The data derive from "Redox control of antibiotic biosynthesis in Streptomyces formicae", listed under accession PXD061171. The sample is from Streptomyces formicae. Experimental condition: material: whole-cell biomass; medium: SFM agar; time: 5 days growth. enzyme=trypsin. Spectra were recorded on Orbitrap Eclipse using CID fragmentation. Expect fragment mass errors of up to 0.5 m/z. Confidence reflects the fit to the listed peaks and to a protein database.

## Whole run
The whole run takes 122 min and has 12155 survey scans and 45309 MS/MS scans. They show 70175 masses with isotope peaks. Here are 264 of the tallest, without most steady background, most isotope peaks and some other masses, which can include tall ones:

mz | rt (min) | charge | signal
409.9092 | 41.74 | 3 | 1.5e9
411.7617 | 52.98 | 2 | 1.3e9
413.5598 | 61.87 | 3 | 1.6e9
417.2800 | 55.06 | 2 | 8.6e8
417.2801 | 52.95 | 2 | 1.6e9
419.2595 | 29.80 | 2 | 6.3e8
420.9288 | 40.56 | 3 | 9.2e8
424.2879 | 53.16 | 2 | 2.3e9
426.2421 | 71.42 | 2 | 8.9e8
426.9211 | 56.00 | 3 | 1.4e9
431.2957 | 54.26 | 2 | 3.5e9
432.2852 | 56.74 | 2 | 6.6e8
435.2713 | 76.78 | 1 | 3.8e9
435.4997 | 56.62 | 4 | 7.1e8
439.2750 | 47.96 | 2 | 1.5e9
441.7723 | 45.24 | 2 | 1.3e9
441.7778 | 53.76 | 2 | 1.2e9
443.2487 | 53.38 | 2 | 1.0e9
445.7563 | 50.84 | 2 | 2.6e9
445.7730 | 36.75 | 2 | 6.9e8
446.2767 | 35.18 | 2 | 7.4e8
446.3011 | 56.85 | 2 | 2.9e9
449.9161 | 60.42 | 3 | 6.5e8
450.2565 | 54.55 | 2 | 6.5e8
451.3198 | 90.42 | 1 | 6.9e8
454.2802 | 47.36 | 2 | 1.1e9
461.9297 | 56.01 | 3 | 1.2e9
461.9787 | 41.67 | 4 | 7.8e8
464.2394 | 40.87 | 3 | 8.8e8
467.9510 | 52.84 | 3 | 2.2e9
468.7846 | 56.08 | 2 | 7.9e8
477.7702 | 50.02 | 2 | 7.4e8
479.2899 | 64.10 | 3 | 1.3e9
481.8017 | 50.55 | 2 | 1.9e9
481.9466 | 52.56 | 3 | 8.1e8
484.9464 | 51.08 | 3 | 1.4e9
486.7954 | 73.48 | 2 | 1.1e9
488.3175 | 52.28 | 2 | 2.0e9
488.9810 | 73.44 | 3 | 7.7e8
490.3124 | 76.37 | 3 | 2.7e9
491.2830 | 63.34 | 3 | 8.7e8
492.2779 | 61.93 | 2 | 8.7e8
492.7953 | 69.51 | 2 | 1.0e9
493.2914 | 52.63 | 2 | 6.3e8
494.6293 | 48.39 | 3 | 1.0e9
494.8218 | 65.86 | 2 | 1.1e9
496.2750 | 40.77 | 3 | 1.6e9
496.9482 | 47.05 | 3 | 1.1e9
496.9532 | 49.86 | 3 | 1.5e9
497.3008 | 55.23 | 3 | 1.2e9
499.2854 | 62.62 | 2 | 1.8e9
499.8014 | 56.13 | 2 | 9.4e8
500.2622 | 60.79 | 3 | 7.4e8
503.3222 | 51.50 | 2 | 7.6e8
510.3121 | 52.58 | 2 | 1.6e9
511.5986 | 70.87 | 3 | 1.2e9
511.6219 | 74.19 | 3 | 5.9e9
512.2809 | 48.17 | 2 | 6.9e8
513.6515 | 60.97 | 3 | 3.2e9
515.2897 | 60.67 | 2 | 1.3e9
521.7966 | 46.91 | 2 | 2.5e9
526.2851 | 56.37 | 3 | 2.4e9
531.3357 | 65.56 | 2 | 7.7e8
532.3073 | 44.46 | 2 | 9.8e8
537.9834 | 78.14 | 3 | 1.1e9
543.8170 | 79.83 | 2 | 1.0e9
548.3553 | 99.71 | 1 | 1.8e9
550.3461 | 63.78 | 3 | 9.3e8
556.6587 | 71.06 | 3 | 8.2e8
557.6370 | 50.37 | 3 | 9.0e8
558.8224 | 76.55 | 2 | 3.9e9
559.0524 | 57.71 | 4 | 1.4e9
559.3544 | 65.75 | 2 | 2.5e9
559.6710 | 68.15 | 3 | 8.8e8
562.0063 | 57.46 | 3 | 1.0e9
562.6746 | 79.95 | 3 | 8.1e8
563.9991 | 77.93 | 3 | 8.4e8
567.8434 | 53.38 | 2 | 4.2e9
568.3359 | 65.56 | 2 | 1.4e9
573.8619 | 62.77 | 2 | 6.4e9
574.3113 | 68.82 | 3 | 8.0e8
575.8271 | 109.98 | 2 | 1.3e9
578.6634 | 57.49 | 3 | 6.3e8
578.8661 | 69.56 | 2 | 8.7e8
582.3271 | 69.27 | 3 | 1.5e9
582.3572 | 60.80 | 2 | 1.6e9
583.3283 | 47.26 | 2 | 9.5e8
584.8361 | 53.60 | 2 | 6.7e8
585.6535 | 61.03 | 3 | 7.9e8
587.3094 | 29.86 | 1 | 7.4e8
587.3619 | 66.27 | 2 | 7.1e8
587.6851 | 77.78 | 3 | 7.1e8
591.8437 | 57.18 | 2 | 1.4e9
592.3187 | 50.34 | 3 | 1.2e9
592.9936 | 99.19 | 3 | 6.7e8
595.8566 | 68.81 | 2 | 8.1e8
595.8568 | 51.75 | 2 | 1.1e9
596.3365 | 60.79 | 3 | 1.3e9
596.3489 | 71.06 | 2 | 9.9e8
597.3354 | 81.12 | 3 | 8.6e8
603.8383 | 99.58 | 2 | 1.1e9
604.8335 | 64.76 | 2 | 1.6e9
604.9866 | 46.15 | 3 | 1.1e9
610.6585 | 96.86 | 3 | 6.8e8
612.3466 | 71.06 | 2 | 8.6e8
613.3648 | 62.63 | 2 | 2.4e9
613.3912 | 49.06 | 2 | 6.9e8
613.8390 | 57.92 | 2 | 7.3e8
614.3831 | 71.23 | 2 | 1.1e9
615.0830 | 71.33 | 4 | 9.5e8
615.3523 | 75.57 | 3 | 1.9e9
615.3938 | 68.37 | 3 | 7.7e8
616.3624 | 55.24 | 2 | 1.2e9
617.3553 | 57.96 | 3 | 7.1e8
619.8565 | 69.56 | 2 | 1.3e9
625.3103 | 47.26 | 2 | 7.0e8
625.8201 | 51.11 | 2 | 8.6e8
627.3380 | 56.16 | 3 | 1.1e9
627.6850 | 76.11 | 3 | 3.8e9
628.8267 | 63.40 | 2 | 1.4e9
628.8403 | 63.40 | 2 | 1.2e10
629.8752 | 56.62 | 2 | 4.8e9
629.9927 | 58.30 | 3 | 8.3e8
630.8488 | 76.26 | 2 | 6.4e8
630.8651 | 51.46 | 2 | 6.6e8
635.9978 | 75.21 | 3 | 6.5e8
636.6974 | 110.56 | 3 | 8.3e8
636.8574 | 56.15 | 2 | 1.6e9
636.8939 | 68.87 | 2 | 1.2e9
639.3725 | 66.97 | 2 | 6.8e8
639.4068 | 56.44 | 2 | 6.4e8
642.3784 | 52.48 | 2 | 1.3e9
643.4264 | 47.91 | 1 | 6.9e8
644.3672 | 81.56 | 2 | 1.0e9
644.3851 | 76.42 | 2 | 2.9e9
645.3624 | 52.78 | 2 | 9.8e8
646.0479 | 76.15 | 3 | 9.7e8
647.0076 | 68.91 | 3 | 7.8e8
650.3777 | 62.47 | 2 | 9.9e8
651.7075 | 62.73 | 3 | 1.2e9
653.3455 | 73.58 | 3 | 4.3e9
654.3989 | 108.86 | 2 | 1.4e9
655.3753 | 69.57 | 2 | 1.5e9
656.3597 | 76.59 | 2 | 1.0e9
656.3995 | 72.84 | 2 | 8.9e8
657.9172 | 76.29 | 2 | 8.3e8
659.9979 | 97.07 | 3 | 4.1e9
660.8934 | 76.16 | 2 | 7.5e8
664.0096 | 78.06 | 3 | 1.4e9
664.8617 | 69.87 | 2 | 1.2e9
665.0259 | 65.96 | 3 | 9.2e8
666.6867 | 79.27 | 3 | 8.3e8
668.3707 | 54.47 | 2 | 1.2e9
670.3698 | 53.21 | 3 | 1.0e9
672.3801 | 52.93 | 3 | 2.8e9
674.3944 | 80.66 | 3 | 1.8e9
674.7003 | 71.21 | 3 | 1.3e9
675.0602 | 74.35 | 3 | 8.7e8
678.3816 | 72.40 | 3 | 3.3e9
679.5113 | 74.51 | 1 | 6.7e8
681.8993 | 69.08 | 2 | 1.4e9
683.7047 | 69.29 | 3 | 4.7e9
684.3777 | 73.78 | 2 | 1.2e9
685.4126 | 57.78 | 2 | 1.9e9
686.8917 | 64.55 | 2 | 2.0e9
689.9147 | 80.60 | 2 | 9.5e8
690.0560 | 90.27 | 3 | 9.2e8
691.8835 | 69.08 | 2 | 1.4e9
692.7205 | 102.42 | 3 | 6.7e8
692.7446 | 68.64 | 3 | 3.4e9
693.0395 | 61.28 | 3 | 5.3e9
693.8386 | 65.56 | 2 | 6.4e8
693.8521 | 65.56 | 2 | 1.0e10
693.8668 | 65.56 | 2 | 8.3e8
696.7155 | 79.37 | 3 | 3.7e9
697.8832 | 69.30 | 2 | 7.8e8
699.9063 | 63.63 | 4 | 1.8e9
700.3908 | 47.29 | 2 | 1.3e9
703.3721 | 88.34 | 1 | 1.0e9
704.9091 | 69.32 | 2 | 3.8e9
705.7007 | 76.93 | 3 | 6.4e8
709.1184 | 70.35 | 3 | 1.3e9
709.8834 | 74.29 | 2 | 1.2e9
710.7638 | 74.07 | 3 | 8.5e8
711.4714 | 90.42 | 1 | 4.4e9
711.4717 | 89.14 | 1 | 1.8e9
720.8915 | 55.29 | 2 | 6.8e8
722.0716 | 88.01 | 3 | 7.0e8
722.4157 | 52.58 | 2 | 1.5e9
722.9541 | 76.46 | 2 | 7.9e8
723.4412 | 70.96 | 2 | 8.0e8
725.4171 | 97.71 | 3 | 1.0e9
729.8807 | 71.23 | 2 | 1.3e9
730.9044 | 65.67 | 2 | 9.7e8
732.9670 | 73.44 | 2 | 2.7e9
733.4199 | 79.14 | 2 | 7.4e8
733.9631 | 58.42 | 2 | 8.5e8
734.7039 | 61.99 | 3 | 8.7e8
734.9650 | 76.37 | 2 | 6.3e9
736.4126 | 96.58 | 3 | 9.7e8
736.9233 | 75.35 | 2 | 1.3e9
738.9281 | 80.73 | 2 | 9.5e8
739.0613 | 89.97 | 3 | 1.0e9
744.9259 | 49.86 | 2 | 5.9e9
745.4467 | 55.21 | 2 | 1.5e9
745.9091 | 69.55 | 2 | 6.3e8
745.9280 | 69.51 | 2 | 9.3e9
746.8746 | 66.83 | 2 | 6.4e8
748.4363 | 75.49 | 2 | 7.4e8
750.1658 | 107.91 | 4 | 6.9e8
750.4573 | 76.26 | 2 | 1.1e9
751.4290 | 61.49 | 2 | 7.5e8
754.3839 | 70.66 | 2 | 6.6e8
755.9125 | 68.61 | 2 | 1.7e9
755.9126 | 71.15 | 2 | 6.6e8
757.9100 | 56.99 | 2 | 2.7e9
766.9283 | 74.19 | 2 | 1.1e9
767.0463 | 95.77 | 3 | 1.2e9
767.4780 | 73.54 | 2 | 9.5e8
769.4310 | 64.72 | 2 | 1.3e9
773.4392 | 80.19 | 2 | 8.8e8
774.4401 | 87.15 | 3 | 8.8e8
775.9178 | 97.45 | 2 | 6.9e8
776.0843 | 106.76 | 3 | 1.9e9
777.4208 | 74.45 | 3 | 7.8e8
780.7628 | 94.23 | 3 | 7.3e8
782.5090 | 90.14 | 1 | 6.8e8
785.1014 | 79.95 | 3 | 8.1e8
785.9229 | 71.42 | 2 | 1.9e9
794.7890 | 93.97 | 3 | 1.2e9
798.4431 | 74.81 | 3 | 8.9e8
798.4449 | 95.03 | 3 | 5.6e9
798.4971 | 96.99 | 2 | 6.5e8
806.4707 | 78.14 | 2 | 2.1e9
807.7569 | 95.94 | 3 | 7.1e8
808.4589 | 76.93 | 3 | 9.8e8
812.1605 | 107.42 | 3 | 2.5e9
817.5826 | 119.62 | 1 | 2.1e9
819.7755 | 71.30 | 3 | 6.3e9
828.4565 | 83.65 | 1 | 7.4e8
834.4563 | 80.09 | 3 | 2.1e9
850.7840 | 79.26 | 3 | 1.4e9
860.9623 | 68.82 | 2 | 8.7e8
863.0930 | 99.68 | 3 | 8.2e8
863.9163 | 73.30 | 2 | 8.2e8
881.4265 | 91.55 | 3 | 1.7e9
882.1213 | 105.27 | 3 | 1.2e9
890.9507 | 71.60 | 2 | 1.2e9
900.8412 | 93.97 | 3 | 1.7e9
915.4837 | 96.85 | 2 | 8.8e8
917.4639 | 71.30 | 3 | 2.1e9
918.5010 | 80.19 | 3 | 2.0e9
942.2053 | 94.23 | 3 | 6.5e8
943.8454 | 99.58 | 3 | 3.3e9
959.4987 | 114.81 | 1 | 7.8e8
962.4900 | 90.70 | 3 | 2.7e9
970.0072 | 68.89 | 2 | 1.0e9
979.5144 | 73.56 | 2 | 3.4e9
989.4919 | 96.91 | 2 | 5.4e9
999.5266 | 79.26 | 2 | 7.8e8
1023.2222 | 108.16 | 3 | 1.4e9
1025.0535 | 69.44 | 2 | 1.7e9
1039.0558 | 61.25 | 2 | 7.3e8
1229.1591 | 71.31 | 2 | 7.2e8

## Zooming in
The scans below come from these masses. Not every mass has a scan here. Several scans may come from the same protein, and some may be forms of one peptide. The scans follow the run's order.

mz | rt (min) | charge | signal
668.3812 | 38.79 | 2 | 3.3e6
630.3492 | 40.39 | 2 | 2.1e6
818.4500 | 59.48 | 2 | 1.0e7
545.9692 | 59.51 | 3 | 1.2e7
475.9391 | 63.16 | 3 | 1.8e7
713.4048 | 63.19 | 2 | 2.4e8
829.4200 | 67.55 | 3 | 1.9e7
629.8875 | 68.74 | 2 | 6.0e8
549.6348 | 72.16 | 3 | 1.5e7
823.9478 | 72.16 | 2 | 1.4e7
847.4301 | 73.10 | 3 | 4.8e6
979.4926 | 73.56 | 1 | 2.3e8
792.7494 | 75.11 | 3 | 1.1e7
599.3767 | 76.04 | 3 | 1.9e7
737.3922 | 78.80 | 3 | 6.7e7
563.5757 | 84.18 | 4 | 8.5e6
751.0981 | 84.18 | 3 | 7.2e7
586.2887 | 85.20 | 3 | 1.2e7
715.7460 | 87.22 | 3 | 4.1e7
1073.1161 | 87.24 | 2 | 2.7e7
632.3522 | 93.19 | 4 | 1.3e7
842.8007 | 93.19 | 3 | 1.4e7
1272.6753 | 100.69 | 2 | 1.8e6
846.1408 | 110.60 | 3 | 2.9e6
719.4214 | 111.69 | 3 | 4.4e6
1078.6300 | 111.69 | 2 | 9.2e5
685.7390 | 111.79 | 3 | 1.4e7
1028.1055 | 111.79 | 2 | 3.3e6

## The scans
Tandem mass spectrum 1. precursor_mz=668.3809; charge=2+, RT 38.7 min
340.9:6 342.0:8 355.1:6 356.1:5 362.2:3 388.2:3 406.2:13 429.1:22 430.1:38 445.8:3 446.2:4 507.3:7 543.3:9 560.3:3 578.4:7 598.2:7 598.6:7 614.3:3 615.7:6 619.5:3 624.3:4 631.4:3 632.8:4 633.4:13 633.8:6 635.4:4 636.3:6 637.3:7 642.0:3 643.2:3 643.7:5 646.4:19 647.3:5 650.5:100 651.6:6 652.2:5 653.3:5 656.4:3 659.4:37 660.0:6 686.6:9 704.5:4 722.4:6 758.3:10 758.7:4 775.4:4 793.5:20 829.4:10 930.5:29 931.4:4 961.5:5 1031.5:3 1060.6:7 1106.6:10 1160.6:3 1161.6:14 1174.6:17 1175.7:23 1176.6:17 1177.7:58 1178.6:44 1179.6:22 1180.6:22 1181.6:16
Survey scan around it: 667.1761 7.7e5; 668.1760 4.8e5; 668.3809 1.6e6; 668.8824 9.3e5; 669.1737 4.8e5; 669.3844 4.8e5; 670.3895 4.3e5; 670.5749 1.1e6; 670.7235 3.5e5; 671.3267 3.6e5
Likeliest peptide: (tmtpro)-TTAGSAPAVTR
Confidence in the match: 0.99
Peak annotations: 406.2 = b1, 446.2 = y4, 507.3 = b2, 543.3 = y5, 560.3 = b3-H2O, 578.4 = b3, 614.3 = y6, 635.4 = b4, 659.4 = p-H2O++, 704.5 = b5-H2O, 722.4 = b5, 758.3 = y8, 775.4 = b6-H2O, 793.5 = b6, 829.4 = y9, 930.5 = y10, 931.4 = y10 iso1, 961.5 = b8, 1060.6 = b9, 1161.6 = b10

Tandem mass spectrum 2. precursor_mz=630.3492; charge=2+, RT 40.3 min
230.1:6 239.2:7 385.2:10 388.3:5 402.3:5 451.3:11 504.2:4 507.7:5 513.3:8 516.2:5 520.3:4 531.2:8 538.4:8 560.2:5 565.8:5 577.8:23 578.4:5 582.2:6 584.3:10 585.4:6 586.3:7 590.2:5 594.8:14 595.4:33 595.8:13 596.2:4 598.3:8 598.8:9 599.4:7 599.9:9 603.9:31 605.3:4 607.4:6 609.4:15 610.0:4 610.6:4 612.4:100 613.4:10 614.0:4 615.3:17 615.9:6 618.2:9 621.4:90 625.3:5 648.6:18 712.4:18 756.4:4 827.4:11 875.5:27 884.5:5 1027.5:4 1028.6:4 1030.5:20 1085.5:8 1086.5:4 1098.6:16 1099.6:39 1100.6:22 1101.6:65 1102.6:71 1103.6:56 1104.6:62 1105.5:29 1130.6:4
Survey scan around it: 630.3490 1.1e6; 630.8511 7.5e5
Likeliest peptide: (ac)-SVRYSSSK(tmtpro)
Confidence in the match: 0.98
Peak annotations: 385.2 = b3, 451.3 = y1, 531.2 = b4-NH3, 538.4 = y2, 565.8 = y7++, 618.2 = b5-NH3, 621.4 = p-H2O++, 625.3 = y3, 712.4 = y4, 875.5 = y5, 1130.6 = y7

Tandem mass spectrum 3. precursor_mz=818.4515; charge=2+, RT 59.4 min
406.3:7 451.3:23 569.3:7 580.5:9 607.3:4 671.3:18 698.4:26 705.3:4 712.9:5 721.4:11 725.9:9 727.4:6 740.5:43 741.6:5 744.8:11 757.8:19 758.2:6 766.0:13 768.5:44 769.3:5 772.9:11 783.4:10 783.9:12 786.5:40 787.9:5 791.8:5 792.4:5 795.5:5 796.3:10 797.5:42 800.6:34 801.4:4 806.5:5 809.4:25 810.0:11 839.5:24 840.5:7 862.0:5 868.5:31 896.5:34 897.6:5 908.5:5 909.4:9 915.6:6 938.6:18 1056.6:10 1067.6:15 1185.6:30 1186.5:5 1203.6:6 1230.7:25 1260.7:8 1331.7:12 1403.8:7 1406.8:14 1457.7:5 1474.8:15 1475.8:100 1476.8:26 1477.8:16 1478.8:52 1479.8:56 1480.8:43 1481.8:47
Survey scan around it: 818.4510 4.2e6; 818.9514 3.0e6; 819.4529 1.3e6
Likeliest peptide: (tmtpro)-AGSSNFPGYK(tmtpro)
Confidence in the match: 0.90
Peak annotations: 451.3 = y1, 607.3 = b4, 671.3 = y3, 721.4 = b5, 768.5 = y4, 769.3 = y4 iso1, 809.4 = p-H2O++, 868.5 = b6, 915.6 = y5, 1185.6 = b9, 1186.5 = b9 iso1, 1203.6 = y8, 1260.7 = y9

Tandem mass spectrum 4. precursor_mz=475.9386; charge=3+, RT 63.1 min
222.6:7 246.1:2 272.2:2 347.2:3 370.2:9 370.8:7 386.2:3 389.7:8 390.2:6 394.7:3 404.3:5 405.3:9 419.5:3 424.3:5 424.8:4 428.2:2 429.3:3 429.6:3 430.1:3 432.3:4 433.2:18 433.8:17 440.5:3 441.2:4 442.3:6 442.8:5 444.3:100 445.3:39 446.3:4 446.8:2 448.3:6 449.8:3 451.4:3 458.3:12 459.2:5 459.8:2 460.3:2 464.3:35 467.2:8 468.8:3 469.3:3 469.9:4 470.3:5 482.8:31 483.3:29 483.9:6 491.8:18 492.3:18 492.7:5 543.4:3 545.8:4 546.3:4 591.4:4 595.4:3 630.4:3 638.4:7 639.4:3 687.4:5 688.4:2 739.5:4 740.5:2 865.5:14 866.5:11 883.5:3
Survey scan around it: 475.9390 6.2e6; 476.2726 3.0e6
Likeliest peptide: (tmtpro)-VSFTGSVPTAR
Confidence in the match: 0.99
Peak annotations: 246.1 = y2, 347.2 = y3, 370.2 = b4++, 404.3 = b1, 433.2 = b6-H2O++, 444.3 = y4, 445.3 = y4 iso1, 482.8 = b7-H2O++, 491.8 = b7++, 543.4 = y5, 630.4 = y6, 638.4 = b3, 639.4 = b3 iso1, 687.4 = y7, 688.4 = y7 iso1, 739.5 = b4, 740.5 = b4 iso1, 865.5 = b6-H2O, 883.5 = b6

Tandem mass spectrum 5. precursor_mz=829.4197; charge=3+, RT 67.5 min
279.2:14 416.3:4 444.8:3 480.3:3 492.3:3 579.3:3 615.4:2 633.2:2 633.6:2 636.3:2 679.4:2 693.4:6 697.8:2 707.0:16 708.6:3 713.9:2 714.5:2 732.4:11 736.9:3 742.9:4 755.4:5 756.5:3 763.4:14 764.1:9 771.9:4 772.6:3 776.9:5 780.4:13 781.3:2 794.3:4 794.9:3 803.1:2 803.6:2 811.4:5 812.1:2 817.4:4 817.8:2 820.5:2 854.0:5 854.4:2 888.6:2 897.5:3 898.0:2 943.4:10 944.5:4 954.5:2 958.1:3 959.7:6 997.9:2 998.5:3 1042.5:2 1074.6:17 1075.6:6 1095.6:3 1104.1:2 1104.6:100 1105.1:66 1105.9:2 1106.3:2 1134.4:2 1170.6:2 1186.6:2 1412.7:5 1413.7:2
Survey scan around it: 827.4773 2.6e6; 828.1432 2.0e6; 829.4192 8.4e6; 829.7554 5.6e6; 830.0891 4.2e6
Likeliest peptide: (tmtpro)-GAVTVVGADPEGSVYSGGSGRPY
Confidence in the match: 0.99
Peak annotations: 279.2 = y2, 492.3 = y4, 579.3 = y5, 636.3 = y6, 679.4 = b12++, 693.4 = y7, 707.0 = y14++, 732.4 = b5, 755.4 = y15-H2O++, 763.4 = y8-NH3 or b14-H2O++, 772.6 = b14++, 780.4 = y8, 781.3 = y8 iso1, 854.0 = b15++, 888.6 = b7, 897.5 = b16++, 943.4 = y9, 944.5 = y9 iso1, 959.7 = b8, 1042.5 = y10, 1074.6 = b9, 1075.6 = b9 iso1, 1095.6 = b21-H2O++, 1104.6 = b21++, 1186.6 = y12, 1412.7 = y14, 1413.7 = y14 iso1

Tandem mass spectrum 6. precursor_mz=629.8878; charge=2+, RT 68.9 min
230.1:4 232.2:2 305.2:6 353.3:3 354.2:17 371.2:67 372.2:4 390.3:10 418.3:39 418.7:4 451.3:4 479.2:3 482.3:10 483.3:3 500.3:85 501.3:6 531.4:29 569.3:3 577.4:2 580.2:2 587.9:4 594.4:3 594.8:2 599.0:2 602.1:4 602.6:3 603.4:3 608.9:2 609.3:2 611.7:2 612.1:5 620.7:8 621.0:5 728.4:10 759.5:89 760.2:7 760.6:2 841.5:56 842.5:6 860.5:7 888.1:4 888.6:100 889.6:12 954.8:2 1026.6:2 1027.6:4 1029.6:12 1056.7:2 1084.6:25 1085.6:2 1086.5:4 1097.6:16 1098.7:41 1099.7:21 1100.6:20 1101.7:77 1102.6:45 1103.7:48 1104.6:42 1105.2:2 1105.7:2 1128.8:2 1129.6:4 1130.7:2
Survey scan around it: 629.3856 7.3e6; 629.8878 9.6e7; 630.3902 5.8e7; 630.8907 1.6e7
Likeliest peptide: (tmtpro)-ILVEEPVR
Confidence in the match: 0.99
Peak annotations: 353.3 = y3-H2O, 354.2 = y3-NH3, 371.2 = y3, 372.2 = y3 iso1, 390.3 = a1, 418.3 = b1, 482.3 = y4-H2O, 500.3 = y4, 501.3 = y4 iso1, 531.4 = b2, 621.0 = p-H2O++, 728.4 = y6, 759.5 = b4, 841.5 = y7, 842.5 = y7 iso1, 860.5 = a5, 888.6 = b5, 889.6 = b5 iso1, 1056.7 = a7, 1084.6 = b7, 1085.6 = b7 iso1

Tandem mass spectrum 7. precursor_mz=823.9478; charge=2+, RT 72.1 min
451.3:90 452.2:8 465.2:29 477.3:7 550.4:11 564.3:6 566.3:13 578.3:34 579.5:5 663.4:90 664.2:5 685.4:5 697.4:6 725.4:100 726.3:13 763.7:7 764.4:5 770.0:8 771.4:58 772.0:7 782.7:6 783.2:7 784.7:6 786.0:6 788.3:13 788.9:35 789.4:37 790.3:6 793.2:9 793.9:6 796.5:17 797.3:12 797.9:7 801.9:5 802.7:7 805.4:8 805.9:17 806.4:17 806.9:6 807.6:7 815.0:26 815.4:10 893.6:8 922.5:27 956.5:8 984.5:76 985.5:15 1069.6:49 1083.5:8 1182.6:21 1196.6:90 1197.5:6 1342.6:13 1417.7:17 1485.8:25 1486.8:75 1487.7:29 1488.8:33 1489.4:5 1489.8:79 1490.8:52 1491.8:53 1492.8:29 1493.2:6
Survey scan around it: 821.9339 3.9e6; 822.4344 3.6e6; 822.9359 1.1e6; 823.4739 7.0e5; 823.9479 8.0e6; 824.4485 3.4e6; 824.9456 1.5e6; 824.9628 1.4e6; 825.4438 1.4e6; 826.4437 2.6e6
Likeliest peptide: (tmtpro)-C(cam)IFVC(cam)PDK(tmtpro)
Confidence in the match: 0.99
Peak annotations: 451.3 = y1, 452.2 = y1 iso1, 465.2 = b1, 550.4 = a2, 566.3 = y2, 578.3 = b2, 579.5 = b2 iso1, 663.4 = y3, 697.4 = a3, 725.4 = b3, 726.3 = b3 iso1, 796.5 = a4, 805.4 = y4-H2O, 806.4 = b4-H2O or y4-NH3, 815.0 = p-H2O++, 922.5 = y5, 956.5 = a5, 984.5 = b5, 985.5 = b5 iso1, 1069.6 = y6, 1182.6 = y7, 1196.6 = b7, 1197.5 = b7 iso1

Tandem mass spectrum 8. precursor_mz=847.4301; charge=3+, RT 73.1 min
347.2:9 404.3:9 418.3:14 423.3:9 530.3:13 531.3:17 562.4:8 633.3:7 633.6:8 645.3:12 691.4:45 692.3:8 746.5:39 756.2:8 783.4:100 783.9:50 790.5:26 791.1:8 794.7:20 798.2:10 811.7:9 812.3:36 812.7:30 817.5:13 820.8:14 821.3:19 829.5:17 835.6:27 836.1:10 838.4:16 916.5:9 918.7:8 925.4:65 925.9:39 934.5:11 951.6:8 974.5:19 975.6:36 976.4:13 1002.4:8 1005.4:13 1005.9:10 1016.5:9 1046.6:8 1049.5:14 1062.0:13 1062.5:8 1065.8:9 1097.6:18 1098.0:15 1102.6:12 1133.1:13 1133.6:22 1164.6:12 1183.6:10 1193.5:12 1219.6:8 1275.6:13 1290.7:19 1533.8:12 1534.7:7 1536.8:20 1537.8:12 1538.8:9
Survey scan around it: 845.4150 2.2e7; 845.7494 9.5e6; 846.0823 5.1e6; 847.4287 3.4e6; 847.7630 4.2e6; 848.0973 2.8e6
Likeliest peptide: (tmtpro)-AADLAVEQYDNAGQVC(cam)LAATR
Confidence in the match: 0.99
Peak annotations: 347.2 = y3, 418.3 = y4, 423.3 = b6++, 531.3 = y5, 562.4 = b3, 633.3 = b9++, 691.4 = y6, 692.3 = y6 iso1, 746.5 = b5, 783.4 = b12++, 790.5 = y7, 812.3 = b13++, 817.5 = a6, 916.5 = b15-H2O++, 918.7 = y8, 925.4 = b15++, 974.5 = b7, 975.6 = y9, 976.4 = y9 iso1, 1005.4 = b16++, 1046.6 = y10, 1062.0 = b17++, 1097.6 = b18++, 1102.6 = b8, 1133.1 = b19++, 1183.6 = b20++, 1275.6 = y12

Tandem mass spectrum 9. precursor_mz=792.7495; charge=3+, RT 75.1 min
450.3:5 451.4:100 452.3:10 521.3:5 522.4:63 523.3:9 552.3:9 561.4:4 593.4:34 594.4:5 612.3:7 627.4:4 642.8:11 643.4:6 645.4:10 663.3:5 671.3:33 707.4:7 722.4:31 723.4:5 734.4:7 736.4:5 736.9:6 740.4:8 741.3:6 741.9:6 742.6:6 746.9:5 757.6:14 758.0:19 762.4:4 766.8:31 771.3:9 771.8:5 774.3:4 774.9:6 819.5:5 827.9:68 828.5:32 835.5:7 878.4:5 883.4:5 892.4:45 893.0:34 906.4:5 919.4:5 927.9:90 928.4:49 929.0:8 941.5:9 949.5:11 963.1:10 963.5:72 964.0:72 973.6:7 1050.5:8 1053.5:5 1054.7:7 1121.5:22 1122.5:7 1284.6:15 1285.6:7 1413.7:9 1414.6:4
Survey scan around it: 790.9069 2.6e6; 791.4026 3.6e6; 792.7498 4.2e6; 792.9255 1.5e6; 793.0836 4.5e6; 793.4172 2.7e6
Likeliest peptide: (tmtpro)-WNGESATAYEQLEAAK(tmtpro)
Confidence in the match: 0.99
Peak annotations: 451.4 = y1, 452.3 = y1 iso1, 522.4 = y2, 523.3 = y2 iso1, 552.3 = b8-H2O++, 561.4 = b8++, 593.4 = y3, 594.4 = y3 iso1, 642.8 = b9++, 645.4 = b3-NH3, 707.4 = b10++, 722.4 = y4, 723.4 = y4 iso1, 762.4 = b11-H2O++, 771.3 = b11++, 774.3 = b4-NH3, 827.9 = b12++, 835.5 = y5, 878.4 = b5, 883.4 = b13-H2O++, 892.4 = b13++, 927.9 = b14++, 949.5 = b6, 963.5 = b15++ or y6, 1050.5 = b7, 1121.5 = b8, 1122.5 = b8 iso1, 1284.6 = b9, 1285.6 = b9 iso1, 1413.7 = b10, 1414.6 = b10 iso1

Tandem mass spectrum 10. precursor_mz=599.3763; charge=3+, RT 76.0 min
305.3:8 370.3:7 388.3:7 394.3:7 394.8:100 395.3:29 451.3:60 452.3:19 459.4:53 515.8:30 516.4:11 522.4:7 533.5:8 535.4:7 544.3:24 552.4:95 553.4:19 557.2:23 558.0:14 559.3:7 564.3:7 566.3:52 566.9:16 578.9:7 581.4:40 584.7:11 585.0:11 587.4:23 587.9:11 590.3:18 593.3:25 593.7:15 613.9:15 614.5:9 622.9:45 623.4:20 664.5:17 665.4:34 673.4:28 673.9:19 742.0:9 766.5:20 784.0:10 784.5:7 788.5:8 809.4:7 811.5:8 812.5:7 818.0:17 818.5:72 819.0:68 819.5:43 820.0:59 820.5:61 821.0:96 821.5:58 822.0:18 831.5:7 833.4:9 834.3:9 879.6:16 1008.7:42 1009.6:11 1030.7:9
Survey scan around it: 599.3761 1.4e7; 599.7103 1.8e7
Likeliest peptide: (tmtpro)-RVLDELTLTK(tmtpro)
Confidence in the match: 0.99
Peak annotations: 394.8 = b4++, 451.3 = y1, 452.3 = y1 iso1, 459.4 = b5++, 515.8 = b6++, 535.4 = y2-NH3, 552.4 = y2, 553.4 = y2 iso1, 566.3 = b7++, 593.3 = p-H2O+++, 613.9 = b8-H2O++, 622.9 = b8++, 664.5 = b9-H2O++, 665.4 = y3, 673.4 = b3 or b9++, 766.5 = y4, 788.5 = b4, 879.6 = y5, 1008.7 = y6, 1009.6 = y6 iso1, 1030.7 = b6

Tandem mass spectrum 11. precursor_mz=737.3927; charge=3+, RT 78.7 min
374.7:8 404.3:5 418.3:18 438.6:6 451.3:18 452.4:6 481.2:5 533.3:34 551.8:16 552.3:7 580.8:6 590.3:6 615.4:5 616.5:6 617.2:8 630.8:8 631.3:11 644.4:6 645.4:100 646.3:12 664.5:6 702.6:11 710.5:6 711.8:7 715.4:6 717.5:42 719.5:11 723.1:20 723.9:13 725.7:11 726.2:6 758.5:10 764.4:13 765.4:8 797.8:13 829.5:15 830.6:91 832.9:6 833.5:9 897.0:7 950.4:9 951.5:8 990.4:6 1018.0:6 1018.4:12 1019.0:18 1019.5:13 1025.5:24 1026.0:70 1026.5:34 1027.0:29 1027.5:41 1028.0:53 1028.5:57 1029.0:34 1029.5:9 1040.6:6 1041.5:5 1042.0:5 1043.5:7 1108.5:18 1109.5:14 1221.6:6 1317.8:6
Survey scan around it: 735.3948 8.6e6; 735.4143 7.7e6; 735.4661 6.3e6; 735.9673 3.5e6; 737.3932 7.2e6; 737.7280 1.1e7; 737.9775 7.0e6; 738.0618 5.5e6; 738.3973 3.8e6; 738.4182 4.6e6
Likeliest peptide: (tmtpro)-GRTEQIIGTWFAQGGER
Confidence in the match: 0.90
Peak annotations: 374.7 = b4++, 418.3 = y4, 551.8 = b7++, 617.2 = y6 or y16+++, 631.3 = b9++, 723.1 = y13-H2O++, 764.4 = y7, 797.8 = b11++, 832.9 = b12++, 897.0 = b13++, 950.4 = y8, 1019.0 = b16++, 1108.5 = y10, 1109.5 = y10 iso1, 1221.6 = y11

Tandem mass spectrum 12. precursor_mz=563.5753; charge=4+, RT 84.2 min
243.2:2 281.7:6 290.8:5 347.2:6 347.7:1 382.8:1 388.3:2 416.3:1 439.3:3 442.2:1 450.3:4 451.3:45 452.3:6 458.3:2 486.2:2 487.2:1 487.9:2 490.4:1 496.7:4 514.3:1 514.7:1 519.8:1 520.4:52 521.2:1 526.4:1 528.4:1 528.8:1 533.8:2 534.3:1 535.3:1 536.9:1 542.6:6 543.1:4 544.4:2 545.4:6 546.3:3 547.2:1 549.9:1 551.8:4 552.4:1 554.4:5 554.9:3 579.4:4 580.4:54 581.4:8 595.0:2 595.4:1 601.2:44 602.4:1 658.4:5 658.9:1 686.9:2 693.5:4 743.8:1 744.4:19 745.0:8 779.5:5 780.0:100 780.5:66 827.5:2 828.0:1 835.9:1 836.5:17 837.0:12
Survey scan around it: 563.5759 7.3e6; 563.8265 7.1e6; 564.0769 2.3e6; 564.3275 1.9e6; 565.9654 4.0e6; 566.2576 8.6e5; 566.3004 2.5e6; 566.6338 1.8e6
Likeliest peptide: (tmtpro)-LRDEGVLDLGDALEK(tmtpro)
Confidence in the match: 0.99
Peak annotations: 290.8 = y2++, 347.2 = y3++, 451.3 = y1, 452.3 = y1 iso1, 544.4 = b7++, 580.4 = y2, 581.4 = y2 iso1, 658.4 = b9++, 693.5 = y3, 744.4 = b11++, 780.0 = b12++, 836.5 = b13++

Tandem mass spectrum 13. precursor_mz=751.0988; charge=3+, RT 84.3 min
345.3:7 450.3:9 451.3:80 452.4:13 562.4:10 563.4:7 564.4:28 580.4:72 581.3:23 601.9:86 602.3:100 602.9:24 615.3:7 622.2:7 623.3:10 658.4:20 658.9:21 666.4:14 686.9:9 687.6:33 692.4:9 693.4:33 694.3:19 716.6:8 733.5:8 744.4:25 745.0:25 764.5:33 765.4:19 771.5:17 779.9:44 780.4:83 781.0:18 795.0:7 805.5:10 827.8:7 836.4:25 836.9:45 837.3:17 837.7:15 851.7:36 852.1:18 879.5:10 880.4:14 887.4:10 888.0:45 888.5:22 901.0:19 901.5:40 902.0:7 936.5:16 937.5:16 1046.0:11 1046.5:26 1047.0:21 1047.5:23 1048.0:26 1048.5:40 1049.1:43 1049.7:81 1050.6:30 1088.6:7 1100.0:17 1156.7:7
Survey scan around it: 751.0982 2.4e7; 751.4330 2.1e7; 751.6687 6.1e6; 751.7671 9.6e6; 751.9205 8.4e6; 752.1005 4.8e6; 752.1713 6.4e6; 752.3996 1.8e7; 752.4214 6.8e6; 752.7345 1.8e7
The same neutral mass as scan 12, at another charge and at about the same time. Recurring here: scan 12's b9++, b11++, b12++, b13++, y1, y2 and y3.
Likeliest peptide: (tmtpro)-LRDEGVLDLGDALEK(tmtpro)
Confidence in the match: 0.99
Peak annotations: 345.3 = b3++, 451.3 = y1, 452.4 = y1 iso1, 580.4 = y2, 581.3 = y2 iso1, 602.3 = b8++, 658.4 = b9++, 686.9 = b10++, 693.4 = y3, 694.3 = y3 iso1, 744.4 = b11++, 764.5 = y4, 765.4 = y4 iso1, 779.9 = b12++, 836.9 = b13++, 879.5 = y5, 901.0 = b14++, 936.5 = y6, 1049.7 = y7, 1050.6 = y7 iso1

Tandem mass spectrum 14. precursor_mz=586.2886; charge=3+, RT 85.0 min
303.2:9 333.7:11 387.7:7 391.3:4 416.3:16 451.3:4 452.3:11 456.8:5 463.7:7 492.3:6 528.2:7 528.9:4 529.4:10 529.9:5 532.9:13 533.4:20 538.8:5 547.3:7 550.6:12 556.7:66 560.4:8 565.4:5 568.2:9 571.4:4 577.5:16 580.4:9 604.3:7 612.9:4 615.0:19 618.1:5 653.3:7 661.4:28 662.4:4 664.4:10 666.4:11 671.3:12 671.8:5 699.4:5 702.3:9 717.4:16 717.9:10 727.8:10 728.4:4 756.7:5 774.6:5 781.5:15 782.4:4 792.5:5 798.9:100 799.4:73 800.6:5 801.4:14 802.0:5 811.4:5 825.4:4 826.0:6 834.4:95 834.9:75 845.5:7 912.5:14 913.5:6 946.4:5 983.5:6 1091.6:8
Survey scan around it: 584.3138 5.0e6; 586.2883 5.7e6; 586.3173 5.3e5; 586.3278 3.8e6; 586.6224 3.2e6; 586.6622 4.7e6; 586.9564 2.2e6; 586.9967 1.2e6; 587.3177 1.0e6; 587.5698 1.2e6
Likeliest peptide: (tmtpro)-FPDFDEIHAGYAA
Confidence in the match: 0.99
Peak annotations: 416.3 = y8++, 452.3 = y5 or b1, 547.3 = y10++, 580.4 = p-H2O+++, 664.4 = b3, 702.3 = y7, 717.4 = b10++, 798.9 = b11++, 811.4 = b4, 834.4 = b12++, 946.4 = y9

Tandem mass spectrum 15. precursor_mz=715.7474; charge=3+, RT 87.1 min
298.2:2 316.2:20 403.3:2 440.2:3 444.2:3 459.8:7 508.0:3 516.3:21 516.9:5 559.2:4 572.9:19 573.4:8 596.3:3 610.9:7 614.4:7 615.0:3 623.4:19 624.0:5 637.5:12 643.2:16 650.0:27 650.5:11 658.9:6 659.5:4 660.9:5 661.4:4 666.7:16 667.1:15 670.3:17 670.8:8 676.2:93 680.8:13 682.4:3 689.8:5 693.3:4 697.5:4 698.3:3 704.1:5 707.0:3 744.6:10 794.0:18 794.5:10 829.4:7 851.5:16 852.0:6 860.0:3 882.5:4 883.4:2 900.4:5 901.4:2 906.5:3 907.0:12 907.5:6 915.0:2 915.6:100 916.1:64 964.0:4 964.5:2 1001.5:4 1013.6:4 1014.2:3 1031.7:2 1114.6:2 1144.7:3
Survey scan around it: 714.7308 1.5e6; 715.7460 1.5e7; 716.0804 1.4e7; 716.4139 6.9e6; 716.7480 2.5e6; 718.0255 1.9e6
Likeliest peptide: (tmtpro)-RPEAAATLADTHGVK(tmtpro)
Confidence in the match: 0.65
Peak annotations: 516.3 = y7++, 572.9 = y8++, 623.4 = y9++, 650.0 = y10-H2O++, 658.9 = y10++, 670.3 = b3-NH3, 744.6 = y4, 794.5 = y13++, 829.4 = b5, 882.5 = b6-H2O, 883.4 = b6-H2O iso1, 900.4 = b6, 901.4 = b6 iso1, 1001.5 = b7, 1031.7 = y7, 1114.6 = b8, 1144.7 = y8

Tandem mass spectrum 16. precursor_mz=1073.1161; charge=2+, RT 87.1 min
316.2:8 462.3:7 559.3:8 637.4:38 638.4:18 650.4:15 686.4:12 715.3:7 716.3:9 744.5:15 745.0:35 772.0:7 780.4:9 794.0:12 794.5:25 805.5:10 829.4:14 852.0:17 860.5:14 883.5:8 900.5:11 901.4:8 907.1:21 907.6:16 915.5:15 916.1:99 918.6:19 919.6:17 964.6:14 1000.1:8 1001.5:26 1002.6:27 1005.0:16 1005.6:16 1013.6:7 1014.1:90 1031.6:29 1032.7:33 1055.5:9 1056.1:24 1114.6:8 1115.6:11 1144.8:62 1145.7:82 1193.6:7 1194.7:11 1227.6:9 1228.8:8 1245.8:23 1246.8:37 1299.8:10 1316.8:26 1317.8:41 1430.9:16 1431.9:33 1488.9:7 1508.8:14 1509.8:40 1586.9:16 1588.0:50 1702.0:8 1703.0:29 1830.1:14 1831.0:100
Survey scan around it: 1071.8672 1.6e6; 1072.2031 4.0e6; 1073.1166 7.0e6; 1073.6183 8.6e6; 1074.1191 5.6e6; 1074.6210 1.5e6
Likeliest peptide: (tmtpro)-RPEAAATLADTHGVK(tmtpro)
Confidence in the match: 0.65
Peak annotations: 744.5 = y4, 794.5 = y13++, 883.5 = b6-NH3, 900.5 = b6, 901.4 = b6 iso1, 1001.5 = b7, 1013.6 = y7-H2O, 1031.6 = y7, 1114.6 = b8, 1144.8 = y8, 1245.8 = y9, 1299.8 = y10-NH3, 1316.8 = y10, 1588.0 = y13

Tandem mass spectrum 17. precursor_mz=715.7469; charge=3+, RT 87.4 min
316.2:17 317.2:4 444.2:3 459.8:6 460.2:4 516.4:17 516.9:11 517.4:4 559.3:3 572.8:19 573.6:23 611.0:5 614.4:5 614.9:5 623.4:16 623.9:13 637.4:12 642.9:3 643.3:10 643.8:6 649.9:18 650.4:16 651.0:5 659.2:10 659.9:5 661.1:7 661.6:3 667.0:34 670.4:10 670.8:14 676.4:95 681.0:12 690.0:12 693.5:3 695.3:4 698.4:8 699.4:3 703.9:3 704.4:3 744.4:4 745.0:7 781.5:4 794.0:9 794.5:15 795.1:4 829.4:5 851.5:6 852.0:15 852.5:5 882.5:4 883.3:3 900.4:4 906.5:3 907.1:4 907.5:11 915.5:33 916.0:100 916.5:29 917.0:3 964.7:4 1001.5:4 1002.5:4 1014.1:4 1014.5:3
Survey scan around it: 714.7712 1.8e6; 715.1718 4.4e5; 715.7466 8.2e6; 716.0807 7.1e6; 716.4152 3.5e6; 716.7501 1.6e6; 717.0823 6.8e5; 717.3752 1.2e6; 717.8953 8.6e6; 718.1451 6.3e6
Likeliest peptide: (tmtpro)-RPEAAATLADTHGVK(tmtpro)
Confidence in the match: 0.55
Peak annotations: 516.4 = y7++, 572.8 = y8++, 623.4 = y9++, 649.9 = y10-H2O++, 659.2 = y10++ or a3, 670.4 = b3-NH3, 744.4 = y4, 794.5 = y13++, 829.4 = b5, 882.5 = b6-H2O, 900.4 = b6, 1001.5 = b7

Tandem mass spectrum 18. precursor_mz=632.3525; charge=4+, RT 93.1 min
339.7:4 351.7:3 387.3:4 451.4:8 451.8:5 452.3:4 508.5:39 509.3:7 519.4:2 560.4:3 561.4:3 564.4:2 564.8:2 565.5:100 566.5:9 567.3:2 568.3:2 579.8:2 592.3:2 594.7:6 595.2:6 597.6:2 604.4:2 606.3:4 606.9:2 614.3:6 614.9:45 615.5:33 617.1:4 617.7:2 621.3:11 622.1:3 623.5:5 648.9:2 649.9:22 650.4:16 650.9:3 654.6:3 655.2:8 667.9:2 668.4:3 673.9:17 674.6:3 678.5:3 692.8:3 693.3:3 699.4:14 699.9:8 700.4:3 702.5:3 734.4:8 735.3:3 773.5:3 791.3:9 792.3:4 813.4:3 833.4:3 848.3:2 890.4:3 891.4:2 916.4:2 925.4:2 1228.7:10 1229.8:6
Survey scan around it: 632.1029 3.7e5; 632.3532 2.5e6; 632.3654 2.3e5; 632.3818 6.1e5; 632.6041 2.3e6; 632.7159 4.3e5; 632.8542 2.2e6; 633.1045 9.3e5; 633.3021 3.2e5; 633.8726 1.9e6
Likeliest peptide: (tmtpro)-IAAAAAENLVPC(cam)SFELGGK(tmtpro)
Confidence in the match: 0.99
Peak annotations: 451.4 = y1, 508.5 = y2, 509.3 = y2 iso1, 560.4 = b3, 565.5 = y3 or b9++, 614.9 = b10++, 649.9 = y9++, 678.5 = y4, 699.4 = y10++, 702.5 = b5, 734.4 = b12-H2O++, 773.5 = b6, 1228.7 = b10, 1229.8 = b10 iso1

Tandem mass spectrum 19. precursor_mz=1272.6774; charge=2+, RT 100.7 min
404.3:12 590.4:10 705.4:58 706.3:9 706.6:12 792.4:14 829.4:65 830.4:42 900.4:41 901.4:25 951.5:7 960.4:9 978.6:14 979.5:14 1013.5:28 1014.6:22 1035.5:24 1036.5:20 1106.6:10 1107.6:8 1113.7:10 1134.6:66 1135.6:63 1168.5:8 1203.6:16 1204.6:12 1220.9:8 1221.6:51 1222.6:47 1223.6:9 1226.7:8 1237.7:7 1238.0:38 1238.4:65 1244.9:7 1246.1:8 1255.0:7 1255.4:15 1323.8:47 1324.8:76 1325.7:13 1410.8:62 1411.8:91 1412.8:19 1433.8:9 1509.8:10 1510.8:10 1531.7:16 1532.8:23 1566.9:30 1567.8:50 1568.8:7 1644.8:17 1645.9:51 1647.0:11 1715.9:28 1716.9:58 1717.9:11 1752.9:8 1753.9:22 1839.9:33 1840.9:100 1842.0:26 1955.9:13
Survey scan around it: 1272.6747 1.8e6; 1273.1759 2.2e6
Likeliest peptide: (tmtpro)-VWDSWGVSPNVLAPTEDVLR
Confidence in the match: 0.99
Peak annotations: 404.3 = b1, 590.4 = b2, 705.4 = b3, 706.3 = b3 iso1, 792.4 = b4, 829.4 = y7, 830.4 = y7 iso1, 900.4 = y8, 901.4 = y8 iso1, 960.4 = b5-H2O, 978.6 = b5, 1013.5 = y9, 1014.6 = y9 iso1, 1035.5 = b6, 1106.6 = a7, 1134.6 = b7, 1203.6 = b8-H2O, 1204.6 = b8-H2O iso1, 1221.6 = b8, 1222.6 = b8 iso1, 1226.7 = y11, 1323.8 = y12, 1410.8 = y13, 1509.8 = y14, 1510.8 = y14 iso1, 1531.7 = b11, 1566.9 = y15, 1644.8 = b12, 1715.9 = b13, 1752.9 = y16, 1839.9 = y17

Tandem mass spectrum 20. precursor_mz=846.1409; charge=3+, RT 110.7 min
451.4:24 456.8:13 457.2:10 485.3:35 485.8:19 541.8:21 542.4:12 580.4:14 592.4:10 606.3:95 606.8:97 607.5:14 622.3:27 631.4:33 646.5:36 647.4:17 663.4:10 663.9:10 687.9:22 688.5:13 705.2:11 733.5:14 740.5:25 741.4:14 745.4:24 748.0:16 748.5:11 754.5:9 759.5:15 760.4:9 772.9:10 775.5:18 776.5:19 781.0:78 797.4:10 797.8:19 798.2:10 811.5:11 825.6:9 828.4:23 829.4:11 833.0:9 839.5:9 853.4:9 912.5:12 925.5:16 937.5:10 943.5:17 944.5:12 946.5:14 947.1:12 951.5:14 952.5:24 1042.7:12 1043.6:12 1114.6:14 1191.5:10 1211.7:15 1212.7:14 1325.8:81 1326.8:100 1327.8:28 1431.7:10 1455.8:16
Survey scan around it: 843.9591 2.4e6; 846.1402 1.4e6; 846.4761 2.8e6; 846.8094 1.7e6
Likeliest peptide: (tmtpro)-LLDEHGLEPGEVALAWLLTR
Confidence in the match: 0.99
Peak annotations: 456.8 = b5++, 485.3 = b6++, 541.8 = b7++, 606.3 = b8++, 631.4 = y17+++, 646.5 = b3, 647.4 = b3 iso1, 663.4 = y12++, 688.5 = y5, 748.0 = b11++, 759.5 = y6, 760.4 = y6 iso1, 775.5 = b4, 797.8 = b12++, 833.0 = b13++, 912.5 = b5, 925.5 = b15++ or y8-H2O, 943.5 = y8, 944.5 = y8 iso1, 946.5 = y17++, 951.5 = b6-H2O, 1042.7 = y9, 1211.7 = b8, 1212.7 = b8 iso1, 1325.8 = y12

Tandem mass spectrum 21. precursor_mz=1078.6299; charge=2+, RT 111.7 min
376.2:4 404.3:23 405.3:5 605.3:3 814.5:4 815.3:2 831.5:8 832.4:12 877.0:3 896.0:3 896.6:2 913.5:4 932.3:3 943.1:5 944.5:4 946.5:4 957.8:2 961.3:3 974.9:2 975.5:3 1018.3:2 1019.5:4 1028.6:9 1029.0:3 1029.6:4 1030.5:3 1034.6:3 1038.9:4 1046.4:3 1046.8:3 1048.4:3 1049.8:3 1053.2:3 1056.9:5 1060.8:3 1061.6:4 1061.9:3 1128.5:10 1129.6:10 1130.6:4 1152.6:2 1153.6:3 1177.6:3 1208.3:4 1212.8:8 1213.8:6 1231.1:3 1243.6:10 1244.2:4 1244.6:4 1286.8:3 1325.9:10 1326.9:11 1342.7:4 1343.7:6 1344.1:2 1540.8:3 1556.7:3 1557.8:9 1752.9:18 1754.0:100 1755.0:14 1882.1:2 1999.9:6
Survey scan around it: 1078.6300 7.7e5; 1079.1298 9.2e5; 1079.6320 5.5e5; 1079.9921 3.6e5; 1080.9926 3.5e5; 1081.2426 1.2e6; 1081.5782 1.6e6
Likeliest peptide: (tmtpro)-VPVTIVDALLPELTDRT
Confidence in the match: 0.99
Peak annotations: 376.2 = a1, 404.3 = b1, 405.3 = b1 iso1, 605.3 = y5, 831.5 = y7, 877.0 = y16++, 896.6 = b6-NH3, 913.5 = b6, 944.5 = y8, 1028.6 = b7, 1128.5 = y10, 1212.8 = b9, 1213.8 = b9 iso1, 1243.6 = y11, 1325.9 = b10, 1342.7 = y12, 1752.9 = y16

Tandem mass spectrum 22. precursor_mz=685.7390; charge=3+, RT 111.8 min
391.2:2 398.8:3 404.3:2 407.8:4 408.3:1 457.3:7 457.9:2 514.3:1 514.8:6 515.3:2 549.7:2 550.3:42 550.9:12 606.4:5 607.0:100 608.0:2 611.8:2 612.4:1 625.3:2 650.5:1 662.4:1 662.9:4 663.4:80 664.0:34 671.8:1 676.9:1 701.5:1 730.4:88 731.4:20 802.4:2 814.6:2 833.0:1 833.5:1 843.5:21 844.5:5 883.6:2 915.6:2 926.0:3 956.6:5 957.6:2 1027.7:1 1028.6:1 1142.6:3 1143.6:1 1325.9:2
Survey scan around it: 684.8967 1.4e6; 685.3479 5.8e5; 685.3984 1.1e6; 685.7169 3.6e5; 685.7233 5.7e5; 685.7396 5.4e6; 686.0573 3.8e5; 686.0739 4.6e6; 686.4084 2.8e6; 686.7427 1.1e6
Relative to scan 21, this peptide measures about 101.05 Da lighter. Recurring here: scan 21's b1 and b10. Moved by the same mass: that scan's y7 to 730.4 (y6 here), y8 to 843.5 (y7 here), y11 to 1142.6 (y10 here).
Likeliest peptide: (tmtpro)-VPVTIVDALLPELTDR
Confidence in the match: 0.99
Peak annotations: 404.3 = b1, 407.8 = b5++, 457.3 = b6++, 550.3 = b8++, 607.0 = b9++, 663.4 = b10++, 730.4 = y6, 731.4 = y6 iso1, 843.5 = y7, 844.5 = y7 iso1, 956.6 = y8, 957.6 = y8 iso1, 1142.6 = y10, 1143.6 = y10 iso1, 1325.9 = b10

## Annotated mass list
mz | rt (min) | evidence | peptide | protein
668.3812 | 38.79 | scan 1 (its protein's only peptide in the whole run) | (tmtpro)-TTAGSAPAVTR | Trehalose-6-phosphate phosphatase (A0A291QKY6) (rests on one peptide)
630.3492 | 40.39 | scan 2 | (ac)-SVRYSSSK(tmtpro) | KRT10 of Homo sapiens (or a close relative), a contaminant
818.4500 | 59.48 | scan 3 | (tmtpro)-AGSSNFPGYK(tmtpro) | L-fuco-beta-pyranose dehydrogenase (A0A291QA16)
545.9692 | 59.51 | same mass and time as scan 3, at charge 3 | (tmtpro)-AGSSNFPGYK(tmtpro) | L-fuco-beta-pyranose dehydrogenase (A0A291QA16)
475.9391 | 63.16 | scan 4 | (tmtpro)-VSFTGSVPTAR | 5-carboxymethyl-2-hydroxymuconate semialdehyde dehydrogenase (A0A291Q7U1)
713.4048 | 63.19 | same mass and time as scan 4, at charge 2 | (tmtpro)-VSFTGSVPTAR | 5-carboxymethyl-2-hydroxymuconate semialdehyde dehydrogenase (A0A291Q7U1)
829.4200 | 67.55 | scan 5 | (tmtpro)-GAVTVVGADPEGSVYSGGSGRPY | Cystathionine beta-synthase (A0A291Q9Y4)
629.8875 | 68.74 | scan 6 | (tmtpro)-ILVEEPVR | 5-carboxymethyl-2-hydroxymuconate semialdehyde dehydrogenase (A0A291Q7U1)
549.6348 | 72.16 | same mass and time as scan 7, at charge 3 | (tmtpro)-C(cam)IFVC(cam)PDK(tmtpro) | Cystathionine beta-synthase (A0A291Q9Y4)
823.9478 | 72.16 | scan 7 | (tmtpro)-C(cam)IFVC(cam)PDK(tmtpro) | Cystathionine beta-synthase (A0A291Q9Y4)
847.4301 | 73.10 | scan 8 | (tmtpro)-AADLAVEQYDNAGQVC(cam)LAATR | 5-carboxymethyl-2-hydroxymuconate semialdehyde dehydrogenase (A0A291Q7U1)
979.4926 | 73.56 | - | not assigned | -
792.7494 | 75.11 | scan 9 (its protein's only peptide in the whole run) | (tmtpro)-WNGESATAYEQLEAAK(tmtpro) | Signal transduction response regulator / Disease resistance domain-containing protein (A0A291QBB7) (rests on one peptide)
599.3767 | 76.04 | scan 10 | (tmtpro)-RVLDELTLTK(tmtpro) | KRT10 of Homo sapiens (or a close relative), a contaminant
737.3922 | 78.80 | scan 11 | (tmtpro)-GRTEQIIGTWFAQGGER | L-fuco-beta-pyranose dehydrogenase (A0A291QA16)
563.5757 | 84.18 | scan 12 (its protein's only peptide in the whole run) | (tmtpro)-LRDEGVLDLGDALEK(tmtpro) | Beta-lactamase (A0A291QC29) (rests on one peptide)
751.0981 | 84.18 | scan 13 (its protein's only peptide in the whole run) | (tmtpro)-LRDEGVLDLGDALEK(tmtpro) | Beta-lactamase (A0A291QC29) (rests on one peptide)
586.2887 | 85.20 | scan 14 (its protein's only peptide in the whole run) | (tmtpro)-FPDFDEIHAGYAA | mtnD (rests on one peptide)
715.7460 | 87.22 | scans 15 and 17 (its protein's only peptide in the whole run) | (tmtpro)-RPEAAATLADTHGVK(tmtpro) (uncertain) | Gfo/Idh/MocA family oxidoreductase (A0ABY3WRG6), if the peptide is right (rests on one peptide)
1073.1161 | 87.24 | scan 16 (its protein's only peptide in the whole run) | (tmtpro)-RPEAAATLADTHGVK(tmtpro) (uncertain) | Gfo/Idh/MocA family oxidoreductase (A0ABY3WRG6), if the peptide is right (rests on one peptide)
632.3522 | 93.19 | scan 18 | (tmtpro)-IAAAAAENLVPC(cam)SFELGGK(tmtpro) | 5-carboxymethyl-2-hydroxymuconate semialdehyde dehydrogenase (A0A291Q7U1)
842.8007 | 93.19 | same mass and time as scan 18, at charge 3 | (tmtpro)-IAAAAAENLVPC(cam)SFELGGK(tmtpro) | 5-carboxymethyl-2-hydroxymuconate semialdehyde dehydrogenase (A0A291Q7U1)
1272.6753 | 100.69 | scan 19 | (tmtpro)-VWDSWGVSPNVLAPTEDVLR | beta-N-acetylhexosaminidase (A0A291Q8U4)
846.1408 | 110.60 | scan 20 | (tmtpro)-LLDEHGLEPGEVALAWLLTR | L-fuco-beta-pyranose dehydrogenase (A0A291QA16)
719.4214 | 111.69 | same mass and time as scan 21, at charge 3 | (tmtpro)-VPVTIVDALLPELTDRT | Uncharacterized protein (A0A291QEH9)
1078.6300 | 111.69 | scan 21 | (tmtpro)-VPVTIVDALLPELTDRT | Uncharacterized protein (A0A291QEH9)
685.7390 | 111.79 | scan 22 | (tmtpro)-VPVTIVDALLPELTDR | Uncharacterized protein (A0A291QEH9)
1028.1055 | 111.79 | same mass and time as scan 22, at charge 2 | (tmtpro)-VPVTIVDALLPELTDR | Uncharacterized protein (A0A291QEH9)

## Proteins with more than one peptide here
- Scans 2 and 10: 2 peptides of Keratin, type I cytoskeletal 10 (KRT10, P13645, Homo sapiens), a common contaminant. These scans cover residues 2-9 and 257-266 of its 584 residues.
- Scans 3, 11 and 20: 3 peptides of L-fuco-beta-pyranose dehydrogenase (KY5_3612, A0A291QA16). These scans cover residues 60-76, 158-167 and 260-279 of its 330 residues.
- Scans 4, 6, 8 and 18: 4 peptides of 5-carboxymethyl-2-hydroxymuconate semialdehyde dehydrogenase (KY5_2590c, A0A291Q7U1). These scans cover residues 243-253, 255-273 and 287-315 of its 507 residues.
- Scans 5 and 7: 2 peptides of Cystathionine beta-synthase (KY5_3275c, A0A291Q9Y4). These scans cover residues 90-97 and 199-221 of its 463 residues.
- Scans 21 and 22: 2 peptides of Uncharacterized protein (KY5_4994c, A0A291QEH9). These scans cover residues 344-360 of its 460 residues.